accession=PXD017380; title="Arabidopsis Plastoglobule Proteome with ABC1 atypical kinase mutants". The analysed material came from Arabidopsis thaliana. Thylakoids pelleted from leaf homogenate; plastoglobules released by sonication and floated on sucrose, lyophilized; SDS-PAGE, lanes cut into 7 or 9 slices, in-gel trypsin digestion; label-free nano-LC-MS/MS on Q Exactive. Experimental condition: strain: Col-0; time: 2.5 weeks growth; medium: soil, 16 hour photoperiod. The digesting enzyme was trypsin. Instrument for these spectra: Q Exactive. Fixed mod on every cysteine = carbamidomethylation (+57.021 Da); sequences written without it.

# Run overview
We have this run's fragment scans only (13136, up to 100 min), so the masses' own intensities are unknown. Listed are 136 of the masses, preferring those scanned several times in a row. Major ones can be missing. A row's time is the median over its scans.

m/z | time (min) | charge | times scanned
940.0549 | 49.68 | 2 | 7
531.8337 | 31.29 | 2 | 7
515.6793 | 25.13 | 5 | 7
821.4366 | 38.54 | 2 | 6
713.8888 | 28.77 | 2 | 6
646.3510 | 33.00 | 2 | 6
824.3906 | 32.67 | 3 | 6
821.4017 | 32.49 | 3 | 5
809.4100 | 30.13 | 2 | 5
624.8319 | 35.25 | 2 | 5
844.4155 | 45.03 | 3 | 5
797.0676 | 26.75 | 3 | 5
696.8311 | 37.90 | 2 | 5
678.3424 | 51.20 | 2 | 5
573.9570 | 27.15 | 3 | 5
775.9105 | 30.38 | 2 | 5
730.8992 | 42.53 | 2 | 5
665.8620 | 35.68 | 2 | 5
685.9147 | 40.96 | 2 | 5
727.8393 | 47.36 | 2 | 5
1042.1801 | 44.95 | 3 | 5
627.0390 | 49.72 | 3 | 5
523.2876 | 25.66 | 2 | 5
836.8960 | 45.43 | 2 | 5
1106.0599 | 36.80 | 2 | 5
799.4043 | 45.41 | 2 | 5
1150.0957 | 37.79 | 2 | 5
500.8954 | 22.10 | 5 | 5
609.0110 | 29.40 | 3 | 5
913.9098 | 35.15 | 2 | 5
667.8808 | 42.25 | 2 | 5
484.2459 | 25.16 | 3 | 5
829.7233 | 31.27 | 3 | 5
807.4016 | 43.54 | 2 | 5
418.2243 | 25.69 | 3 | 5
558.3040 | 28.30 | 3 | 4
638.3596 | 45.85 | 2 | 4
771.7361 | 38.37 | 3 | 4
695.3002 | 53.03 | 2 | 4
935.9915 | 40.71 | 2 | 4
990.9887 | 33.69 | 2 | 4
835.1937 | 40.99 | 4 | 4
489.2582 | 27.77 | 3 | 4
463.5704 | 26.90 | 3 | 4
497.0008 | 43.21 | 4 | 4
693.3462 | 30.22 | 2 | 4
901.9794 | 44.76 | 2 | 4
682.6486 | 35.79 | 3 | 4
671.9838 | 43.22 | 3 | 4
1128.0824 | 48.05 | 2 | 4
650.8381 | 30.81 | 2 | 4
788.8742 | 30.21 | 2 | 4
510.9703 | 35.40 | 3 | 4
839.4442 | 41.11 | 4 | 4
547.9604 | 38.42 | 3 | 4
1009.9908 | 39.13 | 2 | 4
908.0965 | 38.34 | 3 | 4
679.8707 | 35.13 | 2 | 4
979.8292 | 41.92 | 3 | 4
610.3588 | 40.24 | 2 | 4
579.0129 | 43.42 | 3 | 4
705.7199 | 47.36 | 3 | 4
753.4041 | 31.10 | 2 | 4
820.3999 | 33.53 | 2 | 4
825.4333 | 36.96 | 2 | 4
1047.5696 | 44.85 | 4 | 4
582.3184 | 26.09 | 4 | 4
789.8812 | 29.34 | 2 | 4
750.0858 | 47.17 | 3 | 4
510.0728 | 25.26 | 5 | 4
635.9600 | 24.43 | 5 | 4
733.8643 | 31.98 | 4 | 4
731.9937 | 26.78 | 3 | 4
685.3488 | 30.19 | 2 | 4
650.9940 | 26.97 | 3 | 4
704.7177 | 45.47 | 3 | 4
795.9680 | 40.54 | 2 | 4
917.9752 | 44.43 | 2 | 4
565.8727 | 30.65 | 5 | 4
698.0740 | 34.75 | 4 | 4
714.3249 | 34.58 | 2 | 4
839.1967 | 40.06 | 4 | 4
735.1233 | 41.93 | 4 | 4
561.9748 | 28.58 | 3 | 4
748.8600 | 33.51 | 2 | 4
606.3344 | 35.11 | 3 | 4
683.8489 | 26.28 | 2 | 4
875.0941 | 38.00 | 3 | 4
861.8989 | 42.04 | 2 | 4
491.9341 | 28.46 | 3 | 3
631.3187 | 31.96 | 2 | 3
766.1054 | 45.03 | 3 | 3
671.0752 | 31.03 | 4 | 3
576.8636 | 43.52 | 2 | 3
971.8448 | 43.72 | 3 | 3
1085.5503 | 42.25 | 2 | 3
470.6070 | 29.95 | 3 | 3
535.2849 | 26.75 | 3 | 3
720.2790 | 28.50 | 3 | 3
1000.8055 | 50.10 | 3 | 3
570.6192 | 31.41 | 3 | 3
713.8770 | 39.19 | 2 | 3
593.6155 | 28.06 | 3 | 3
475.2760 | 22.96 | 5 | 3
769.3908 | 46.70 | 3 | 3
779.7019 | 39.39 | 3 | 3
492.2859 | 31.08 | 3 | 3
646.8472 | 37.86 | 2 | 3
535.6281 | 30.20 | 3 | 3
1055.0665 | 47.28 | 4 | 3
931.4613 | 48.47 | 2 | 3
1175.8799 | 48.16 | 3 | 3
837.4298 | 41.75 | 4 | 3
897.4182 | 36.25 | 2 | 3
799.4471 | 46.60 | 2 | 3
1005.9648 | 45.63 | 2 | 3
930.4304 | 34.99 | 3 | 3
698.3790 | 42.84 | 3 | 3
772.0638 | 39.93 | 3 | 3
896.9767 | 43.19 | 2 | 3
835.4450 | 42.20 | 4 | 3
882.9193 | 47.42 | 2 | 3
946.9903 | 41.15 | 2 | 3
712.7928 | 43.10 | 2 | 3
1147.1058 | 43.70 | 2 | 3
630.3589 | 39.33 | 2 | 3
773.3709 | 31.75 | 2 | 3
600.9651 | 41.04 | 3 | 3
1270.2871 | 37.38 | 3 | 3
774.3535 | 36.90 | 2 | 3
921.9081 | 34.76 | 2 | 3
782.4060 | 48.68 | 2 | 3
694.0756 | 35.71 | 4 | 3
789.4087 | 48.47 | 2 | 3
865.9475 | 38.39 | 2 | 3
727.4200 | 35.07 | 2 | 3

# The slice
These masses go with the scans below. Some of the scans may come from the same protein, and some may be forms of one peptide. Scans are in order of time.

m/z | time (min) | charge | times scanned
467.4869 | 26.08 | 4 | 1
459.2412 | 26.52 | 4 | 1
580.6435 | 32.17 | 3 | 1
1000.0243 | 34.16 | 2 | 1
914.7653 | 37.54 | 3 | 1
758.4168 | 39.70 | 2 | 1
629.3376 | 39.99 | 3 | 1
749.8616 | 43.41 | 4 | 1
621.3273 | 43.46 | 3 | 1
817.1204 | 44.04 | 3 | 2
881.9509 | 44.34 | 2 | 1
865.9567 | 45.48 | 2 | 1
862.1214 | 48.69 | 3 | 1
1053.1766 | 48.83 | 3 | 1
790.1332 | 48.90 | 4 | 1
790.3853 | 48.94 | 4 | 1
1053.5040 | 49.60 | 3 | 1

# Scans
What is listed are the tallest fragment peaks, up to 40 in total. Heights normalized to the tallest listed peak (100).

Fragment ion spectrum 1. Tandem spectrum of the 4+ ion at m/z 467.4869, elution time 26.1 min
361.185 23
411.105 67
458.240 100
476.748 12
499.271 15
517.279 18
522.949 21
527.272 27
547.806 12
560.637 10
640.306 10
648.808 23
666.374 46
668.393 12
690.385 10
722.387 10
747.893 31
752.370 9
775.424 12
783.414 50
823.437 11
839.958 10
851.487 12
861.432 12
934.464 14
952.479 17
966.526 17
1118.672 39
Peak annotations: 361.185 -> y3+, 458.240 -> y4+, 476.748 -> b8++, 527.272 -> b9++, 640.306 -> b11-NH3++, 648.808 -> b11++, 722.387 -> b6+, 823.437 -> b7+, 934.464 -> b8-H2O+, 952.479 -> b8+
Sequences that fit:
1. IKHDIDTETQDIPDAR - fairly high, 90%
From: Probable ATP synthase 24 kDa subunit, mitochondrial (At2g21870, Q9SJ12)

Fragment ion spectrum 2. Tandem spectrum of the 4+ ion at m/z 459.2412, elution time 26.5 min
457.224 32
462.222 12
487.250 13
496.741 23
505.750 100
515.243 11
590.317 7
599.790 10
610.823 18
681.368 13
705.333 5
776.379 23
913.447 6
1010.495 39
Peak annotations: 457.224 -> y8++, 487.250 -> a6+, 496.741 -> y9-H2O++, 505.750 -> y9++, 515.243 -> b6+, 590.317 -> y5+, 610.823 -> y11++, 705.333 -> y6+, 776.379 -> y7+, 913.447 -> y8+, 1010.495 -> y9+
Sequences that fit:
1. EGVTGAVPIPHADEGKEK - fairly high, 90%
From: Probable bifunctional methylthioribulose-1-phosphate dehydratase/enolase-phosphatase E1 (At5g53850, Q9FN41)

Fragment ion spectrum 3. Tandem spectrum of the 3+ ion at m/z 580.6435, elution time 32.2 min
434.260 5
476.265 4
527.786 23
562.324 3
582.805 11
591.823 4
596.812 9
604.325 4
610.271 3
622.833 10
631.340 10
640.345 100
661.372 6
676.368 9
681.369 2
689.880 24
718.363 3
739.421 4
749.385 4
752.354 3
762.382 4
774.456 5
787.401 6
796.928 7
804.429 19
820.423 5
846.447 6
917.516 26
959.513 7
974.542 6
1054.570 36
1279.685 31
Peak annotations: 434.260 -> y4+, 476.265 -> int(PQHI), 527.786 -> y9++, 562.324 -> y5+, 591.823 -> y10++, 604.325 -> int(PQHIQ), 631.340 -> y11-H2O++, 640.345 -> y11++, 676.368 -> y6+, 681.369 -> y12-NH3++, 689.880 -> y12++, 739.421 -> y13++, 787.401 -> y7-NH3+, 796.928 -> y14++, 804.429 -> y7+, 917.516 -> y8+, 1054.570 -> y9+, 1279.685 -> y11+
Sequences that fit:
1. FDVVPQHIQNQLSSK - high, 99%
From: Elongation factor G, chloroplastic (CPEFG, Q9SI75)

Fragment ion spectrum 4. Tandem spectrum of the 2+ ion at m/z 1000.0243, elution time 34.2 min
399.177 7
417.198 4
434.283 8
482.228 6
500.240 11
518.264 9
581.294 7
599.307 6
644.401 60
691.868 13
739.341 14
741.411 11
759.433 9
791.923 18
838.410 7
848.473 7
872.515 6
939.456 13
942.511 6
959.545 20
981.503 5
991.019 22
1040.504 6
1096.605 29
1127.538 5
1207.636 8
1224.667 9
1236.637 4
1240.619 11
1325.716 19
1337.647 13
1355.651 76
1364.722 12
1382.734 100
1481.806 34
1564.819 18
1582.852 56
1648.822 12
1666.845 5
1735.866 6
Peak annotations: 417.198 -> b4+, 500.240 -> b5-H2O+, 599.307 -> b6-H2O+, 644.401 -> y6+, 691.868 -> y13++, 741.411 -> y14++, 759.433 -> y7+, 791.923 -> y15++, 848.473 -> y16++, 872.515 -> y8+, 942.511 -> y18++, 959.545 -> y9+, 991.019 -> parent-H2O++, 1040.504 -> b10+, 1096.605 -> y10+, 1127.538 -> b11+, 1207.636 -> y11-NH3+, 1224.667 -> y11+, 1240.619 -> b12+, 1325.716 -> y12+, 1337.647 -> b13-H2O+, 1355.651 -> b13+, 1364.722 -> y13-H2O+, 1382.734 -> y13+, 1481.806 -> y14+, 1582.852 -> y15+, 1648.822 -> b16-H2O+, 1666.845 -> b16+, 1735.866 -> b17-H2O+
Sequences that fit:
1. DSTITVGTQHSLDPLTSVK - high, 99%
From: Mitochondrial outer membrane protein porin 1 (VDAC1, Q9SRH5)

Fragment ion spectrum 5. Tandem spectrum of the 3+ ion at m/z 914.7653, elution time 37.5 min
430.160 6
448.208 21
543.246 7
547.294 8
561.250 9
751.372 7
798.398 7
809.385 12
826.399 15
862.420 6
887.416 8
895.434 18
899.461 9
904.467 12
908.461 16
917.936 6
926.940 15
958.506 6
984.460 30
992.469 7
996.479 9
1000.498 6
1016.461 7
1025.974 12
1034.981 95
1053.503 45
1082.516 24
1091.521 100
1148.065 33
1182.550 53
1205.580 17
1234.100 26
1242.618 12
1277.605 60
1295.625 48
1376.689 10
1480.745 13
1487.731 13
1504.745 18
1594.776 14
Peak annotations: 430.160 -> b5-H2O+, 543.246 -> b6-H2O+, 547.294 -> y4+, 561.250 -> b6+, 751.372 -> y6+, 862.420 -> y16++, 895.434 -> y8+, 917.936 -> y17-H2O++, 926.940 -> y17++, 984.460 -> y18++, 996.479 -> y9+, 1016.461 -> b21-NH3++, 1025.974 -> y19-H2O++, 1034.981 -> y19++, 1053.503 -> y10+, 1082.516 -> y20-H2O++, 1091.521 -> y20++, 1148.065 -> y21++, 1182.550 -> y11+, 1205.580 -> y22++, 1234.100 -> y23++, 1277.605 -> y24++, 1295.625 -> y12+, 1480.745 -> y14+, 1594.776 -> y15+
Sequences that fit:
1. TSSGDILTDEENGKIEGTGSGFVWDK - high, 99%
From: Protease Do-like 5, chloroplastic (DEGP5, Q9SEL7)

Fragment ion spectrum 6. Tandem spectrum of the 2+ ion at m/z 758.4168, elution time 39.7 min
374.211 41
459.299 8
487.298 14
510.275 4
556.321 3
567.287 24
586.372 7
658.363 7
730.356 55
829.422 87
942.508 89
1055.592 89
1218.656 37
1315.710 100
Peak annotations: 374.211 -> int(PYL), 510.275 -> y4+, 556.321 -> b5-H2O+, 567.287 -> y5+, 658.363 -> y11++, 730.356 -> y6+, 829.422 -> y7+, 942.508 -> y8+, 1055.592 -> y9+, 1218.656 -> y10+, 1315.710 -> y11+
Sequences that fit:
1. TVPYLIVYGTAYR - high, 99%
From: Protease Do-like 5, chloroplastic (DEGP5, Q9SEL7)

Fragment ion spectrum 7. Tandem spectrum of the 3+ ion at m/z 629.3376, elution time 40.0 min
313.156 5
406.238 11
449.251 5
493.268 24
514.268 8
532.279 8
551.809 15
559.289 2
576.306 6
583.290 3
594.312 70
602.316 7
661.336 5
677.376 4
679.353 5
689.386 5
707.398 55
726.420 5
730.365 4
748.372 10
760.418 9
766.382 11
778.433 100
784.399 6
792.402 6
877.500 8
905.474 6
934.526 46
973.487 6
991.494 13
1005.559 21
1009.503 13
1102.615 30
Peak annotations: 493.268 -> y5+, 532.279 -> b5-H2O+, 551.809 -> y12++, 576.306 -> y6-H2O+, 594.312 -> y6+, 679.353 -> b6-H2O+, 689.386 -> y7-H2O+, 707.398 -> y7+, 760.418 -> y8-H2O+, 766.382 -> b7-H2O+, 778.433 -> y8+, 784.399 -> b7+, 877.500 -> y9+, 934.526 -> y10+, 991.494 -> b10-H2O+, 1005.559 -> y11+, 1009.503 -> b10+, 1102.615 -> y12+
Sequences that fit:
1. FSITTFSPAGVAITSTGTK - fairly high, 90%
From: Mitochondrial outer membrane protein porin 1 (VDAC1, Q9SRH5)

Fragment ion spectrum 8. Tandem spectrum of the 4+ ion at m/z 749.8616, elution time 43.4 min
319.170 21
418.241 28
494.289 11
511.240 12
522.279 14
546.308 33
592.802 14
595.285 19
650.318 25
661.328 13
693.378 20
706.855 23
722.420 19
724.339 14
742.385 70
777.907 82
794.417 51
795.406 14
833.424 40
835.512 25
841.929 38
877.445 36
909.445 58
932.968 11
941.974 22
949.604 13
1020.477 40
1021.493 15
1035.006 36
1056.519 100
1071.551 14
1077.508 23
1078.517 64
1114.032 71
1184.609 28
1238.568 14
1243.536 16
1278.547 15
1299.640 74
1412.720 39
Peak annotations: 319.170 -> y3+, 418.241 -> y4+, 522.279 -> b5+, 546.308 -> y5+, 592.802 -> y10++, 650.318 -> y11++, 693.378 -> y6+, 706.855 -> y12++, 742.385 -> y13++, 777.907 -> y14++, 794.417 -> y7+, 833.424 -> y15-NH3++, 841.929 -> y15++, 877.445 -> y16++, 909.445 -> y8+, 932.968 -> y17-H2O++, 941.974 -> y17++, 1035.006 -> y19++, 1056.519 -> y9+, 1078.517 -> y20++, 1114.032 -> y21++, 1184.609 -> y10+, 1243.536 -> b12+, 1299.640 -> y11+, 1412.720 -> y12+
Sequences that fit:
1. GFAFVTM[Oxidation]ASGEEAQAAIDKFDTFQVSGR - high, 99%
From: RRM domain-containing protein (AXX17_At2g31980, A0A178W0G5)

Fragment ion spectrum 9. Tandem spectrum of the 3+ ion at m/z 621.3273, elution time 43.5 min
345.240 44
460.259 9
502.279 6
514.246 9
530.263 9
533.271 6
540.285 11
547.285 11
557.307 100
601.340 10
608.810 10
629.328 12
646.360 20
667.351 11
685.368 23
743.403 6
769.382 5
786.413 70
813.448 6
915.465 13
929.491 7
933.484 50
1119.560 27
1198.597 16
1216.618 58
Peak annotations: 460.259 -> y4+, 533.271 -> b5+, 540.285 -> y5-NH3+, 557.307 -> y5+, 608.810 -> y10++, 629.328 -> b6-NH3+, 646.360 -> b6+, 667.351 -> y6-H2O+, 685.368 -> y6+, 743.403 -> b7+, 769.382 -> y7-NH3+, 786.413 -> y7+, 915.465 -> y8-H2O+, 929.491 -> b8+, 933.484 -> y8+, 1119.560 -> y9+, 1198.597 -> y10-H2O+, 1216.618 -> y10+
Sequences that fit:
1. VYVGNLPWFTQPDGLR - high, 99%
From: Pyruvate dehydrogenase E1 component subunit alpha (AT9943_LOCUS7, A0A7G2DRX4)

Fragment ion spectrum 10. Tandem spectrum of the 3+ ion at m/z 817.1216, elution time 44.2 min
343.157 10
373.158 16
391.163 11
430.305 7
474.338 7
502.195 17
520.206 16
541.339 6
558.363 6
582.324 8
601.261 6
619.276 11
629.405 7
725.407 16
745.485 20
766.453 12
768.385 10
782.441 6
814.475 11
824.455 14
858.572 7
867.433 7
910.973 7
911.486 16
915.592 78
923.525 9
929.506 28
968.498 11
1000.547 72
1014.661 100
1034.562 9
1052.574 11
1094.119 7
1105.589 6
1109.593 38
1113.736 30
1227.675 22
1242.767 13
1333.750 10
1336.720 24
Peak annotations: no ion series assigned
Sequences that fit: unidentified
Part of the spectrum fits: EFNEVVGITGLILTK (2+), giving 391.163 -> b3+, 520.206 -> b4+, 619.276 -> b5+, 745.485 -> y7+, 915.592 -> y9+, 1014.661 -> y10+, 1242.767 -> y12+

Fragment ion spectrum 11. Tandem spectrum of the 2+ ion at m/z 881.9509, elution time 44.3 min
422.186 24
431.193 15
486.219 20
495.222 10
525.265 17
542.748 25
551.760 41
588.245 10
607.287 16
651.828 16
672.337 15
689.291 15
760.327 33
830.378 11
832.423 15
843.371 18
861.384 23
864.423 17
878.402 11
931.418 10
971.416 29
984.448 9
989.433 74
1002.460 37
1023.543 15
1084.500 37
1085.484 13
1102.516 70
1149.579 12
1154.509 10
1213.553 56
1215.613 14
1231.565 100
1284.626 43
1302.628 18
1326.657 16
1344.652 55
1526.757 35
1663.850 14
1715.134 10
Peak annotations: 525.265 -> b5+, 588.245 -> int(PGQSW[Dioxidation]), 689.291 -> int(PGQSW[Dioxidation]T), 830.378 -> b7+, 931.418 -> b8+, 984.448 -> b9-H2O+, 1002.460 -> b9+, 1085.484 -> b10-H2O+, 1213.553 -> b11-H2O+, 1231.565 -> b11+, 1326.657 -> b12-H2O+, 1344.652 -> b12+, 1526.757 -> b14-H2O+
Sequences that fit:
1. LEPGQSW[Dioxidation]TATQLLSIS - low, 40%
From: glucose-6-phosphate 1-epimerase (At5g66530, Q9FJY6), if the peptide is right

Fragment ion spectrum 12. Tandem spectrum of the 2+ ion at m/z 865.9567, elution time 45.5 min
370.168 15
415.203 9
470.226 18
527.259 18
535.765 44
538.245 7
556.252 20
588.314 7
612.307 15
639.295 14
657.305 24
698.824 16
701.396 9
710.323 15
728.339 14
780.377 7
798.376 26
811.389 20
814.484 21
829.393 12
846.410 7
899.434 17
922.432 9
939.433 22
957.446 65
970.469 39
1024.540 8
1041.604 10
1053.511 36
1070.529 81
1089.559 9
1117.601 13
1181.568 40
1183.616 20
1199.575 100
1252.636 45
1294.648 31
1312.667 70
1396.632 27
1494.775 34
Peak annotations: 556.252 -> int(PGQSW), 612.307 -> b6+, 657.305 -> int(PGQSWT), 780.377 -> b7-H2O+, 798.376 -> b7+, 814.484 -> y8-H2O+, 899.434 -> b8+, 970.469 -> b9+, 1053.511 -> b10-H2O+, 1181.568 -> b11-H2O+, 1199.575 -> b11+, 1294.648 -> b12-H2O+, 1312.667 -> b12+, 1494.775 -> b14-H2O+
Sequences that fit:
1. LEPGQSWTATQLLSIS - fairly high, 90%
From: glucose-6-phosphate 1-epimerase (At5g66530, Q9FJY6)

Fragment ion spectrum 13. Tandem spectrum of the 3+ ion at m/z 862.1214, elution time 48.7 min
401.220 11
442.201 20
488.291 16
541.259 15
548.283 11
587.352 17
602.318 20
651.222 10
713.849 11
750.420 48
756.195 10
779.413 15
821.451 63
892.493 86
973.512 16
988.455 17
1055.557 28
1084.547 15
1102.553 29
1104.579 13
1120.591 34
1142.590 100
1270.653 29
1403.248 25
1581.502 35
Peak annotations: 401.220 -> b4-H2O+, 488.291 -> y4+, 587.352 -> y5+, 750.420 -> y6+, 821.451 -> y7+, 892.493 -> y8+, 973.512 -> b9+, 1055.557 -> y9+, 1084.547 -> b10-H2O+, 1102.553 -> b10+, 1142.590 -> y10+, 1270.653 -> y11+
Sequences that fit:
1. FALSIEPTNEVLQSYAAYVAELR - fairly high, 90%
From: Probable hydroxyacylglutathione hydrolase 2, chloroplastic (GLX2-4, Q8LDW8)

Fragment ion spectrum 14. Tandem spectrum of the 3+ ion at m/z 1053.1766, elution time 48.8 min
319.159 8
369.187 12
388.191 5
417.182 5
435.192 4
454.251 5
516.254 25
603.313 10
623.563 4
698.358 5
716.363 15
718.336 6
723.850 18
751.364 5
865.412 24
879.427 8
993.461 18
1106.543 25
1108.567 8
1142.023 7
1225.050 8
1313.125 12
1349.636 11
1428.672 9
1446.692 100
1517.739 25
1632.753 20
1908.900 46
Peak annotations: 319.159 -> y3+, 516.254 -> b5-H2O+, 603.313 -> y6+, 718.336 -> y7+, 723.850 -> y13++, 865.412 -> y8+, 993.461 -> y9+, 1106.543 -> y10+, 1349.636 -> y12+, 1428.672 -> y13-H2O+, 1446.692 -> y13+, 1517.739 -> y14+, 1632.753 -> y15+, 1908.900 -> y17+
Sequences that fit:
1. DAVTFPGFVDTVYLDAPNELQFDNGLGDK - fairly high, 90%
From: glucose-6-phosphate 1-epimerase (At5g66530, Q9FJY6)

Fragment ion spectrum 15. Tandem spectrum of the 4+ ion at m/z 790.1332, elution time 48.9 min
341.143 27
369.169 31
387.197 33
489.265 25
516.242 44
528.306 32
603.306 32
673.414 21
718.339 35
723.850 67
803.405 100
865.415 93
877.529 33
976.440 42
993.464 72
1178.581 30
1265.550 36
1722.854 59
Same neutral mass as scan 14, in a different charge state and at about the same time. Recurring here: scan 14's y6+, y7+, y8+, y9+ and y13++.
Peak annotations: 489.265 -> y5+, 516.242 -> b5-H2O+, 603.306 -> y6+, 718.339 -> y7+, 723.850 -> y13++, 865.415 -> y8+, 976.440 -> y9-NH3+, 993.464 -> y9+
Sequences that fit:
1. DAVTFPGFVDTVYLDAPNELQFDNGLGDK - low, 60%
From: glucose-6-phosphate 1-epimerase (At5g66530, Q9FJY6), if the peptide is right

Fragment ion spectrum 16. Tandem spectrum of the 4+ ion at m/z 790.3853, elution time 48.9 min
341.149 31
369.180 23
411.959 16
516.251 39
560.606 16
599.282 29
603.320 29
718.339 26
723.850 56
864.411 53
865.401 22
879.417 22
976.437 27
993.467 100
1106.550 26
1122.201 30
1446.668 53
Peak annotations: 341.149 -> int(PNE), 369.180 -> b4-H2O+, 516.251 -> b5-H2O+, 603.320 -> y6+, 718.339 -> y7+, 723.850 -> y13++, 864.411 -> y16-H2O++, 865.401 -> y8+, 976.437 -> y9-NH3+, 993.467 -> y9+, 1106.550 -> y10+
Sequences that fit:
1. DAVTFPGFVDTVYLDAPNELQFDNGLGDK with an M+1 precursor - low, 60%
From: glucose-6-phosphate 1-epimerase (At5g66530, Q9FJY6), if the peptide is right

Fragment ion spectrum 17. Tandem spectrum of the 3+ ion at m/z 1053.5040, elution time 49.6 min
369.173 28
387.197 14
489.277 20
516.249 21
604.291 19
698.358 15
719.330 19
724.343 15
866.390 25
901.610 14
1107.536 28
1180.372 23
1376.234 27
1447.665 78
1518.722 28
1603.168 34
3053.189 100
Relative to scan 14, this peptide measures about 0.98 Da heavier. Shifted by that mass: scan 14's y6+ to 604.291, y7+ to 719.330, y8+ to 866.390, y10+ to 1107.536, y13+ to 1447.665.
Peak annotations: 369.173 -> b4-H2O+, 516.249 -> b5-H2O+, 604.291 -> y6+, 719.330 -> y7+, 724.343 -> y13++, 866.390 -> y8+, 1107.536 -> y10+, 1447.665 -> y13+, 1518.722 -> y14+
Sequences that fit:
1. DAVTFPGFVDTVYLDAPNELQFDN[Deamidated]GLGDK - low, 55%
From: glucose-6-phosphate 1-epimerase (At5g66530, Q9FJY6), if the peptide is right

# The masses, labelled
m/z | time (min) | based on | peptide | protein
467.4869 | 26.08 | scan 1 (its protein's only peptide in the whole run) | IKHDIDTETQDIPDAR | At2g21870 (rests on one peptide)
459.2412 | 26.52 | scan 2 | EGVTGAVPIPHADEGKEK | At5g53850
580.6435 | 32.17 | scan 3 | FDVVPQHIQNQLSSK | CPEFG
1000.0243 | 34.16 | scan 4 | DSTITVGTQHSLDPLTSVK | VDAC1
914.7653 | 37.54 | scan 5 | TSSGDILTDEENGKIEGTGSGFVWDK | DEGP5
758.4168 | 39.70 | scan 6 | TVPYLIVYGTAYR | DEGP5
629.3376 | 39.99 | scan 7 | FSITTFSPAGVAITSTGTK | VDAC1
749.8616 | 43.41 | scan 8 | GFAFVTM[Oxidation]ASGEEAQAAIDKFDTFQVSGR | RRM domain-containing protein (A0A178W0G5)
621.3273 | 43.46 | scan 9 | VYVGNLPWFTQPDGLR | Pyruvate dehydrogenase E1 component subunit alpha (A0A7G2DRX4)
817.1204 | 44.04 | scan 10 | unknown | -
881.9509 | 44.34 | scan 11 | LEPGQSW[Dioxidation]TATQLLSIS (only a guess) | glucose-6-phosphate 1-epimerase (Q9FJY6), if the peptide is right
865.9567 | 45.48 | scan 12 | LEPGQSWTATQLLSIS | glucose-6-phosphate 1-epimerase (Q9FJY6)
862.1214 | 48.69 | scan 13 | FALSIEPTNEVLQSYAAYVAELR | GLX2-4
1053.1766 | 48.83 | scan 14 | DAVTFPGFVDTVYLDAPNELQFDNGLGDK | glucose-6-phosphate 1-epimerase (Q9FJY6)
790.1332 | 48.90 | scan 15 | DAVTFPGFVDTVYLDAPNELQFDNGLGDK (uncertain) | glucose-6-phosphate 1-epimerase (Q9FJY6), if the peptide is right
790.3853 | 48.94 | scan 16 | DAVTFPGFVDTVYLDAPNELQFDNGLGDK with an M+1 precursor (uncertain) | glucose-6-phosphate 1-epimerase (Q9FJY6), if the peptide is right
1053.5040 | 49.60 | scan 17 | DAVTFPGFVDTVYLDAPNELQFDN[Deamidated]GLGDK (uncertain) | glucose-6-phosphate 1-epimerase (Q9FJY6), if the peptide is right

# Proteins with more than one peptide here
- Scans 4 and 7: 2 peptides of Mitochondrial outer membrane protein porin 1 (VDAC1, Q9SRH5). These scans cover residues 29-47 and 210-228 of its 276 residues.
- Scans 5 and 6: 2 peptides of Protease Do-like 5, chloroplastic (DEGP5, Q9SEL7). These scans cover residues 113-138 and 308-320 of its 323 residues.
- Scans 12 and 14: 2 peptides of glucose-6-phosphate 1-epimerase (At5g66530, Q9FJY6). These scans cover residues 224-252 and 292-307 of its 307 residues. Scans 11, 15, 16 and 17 may belong here too.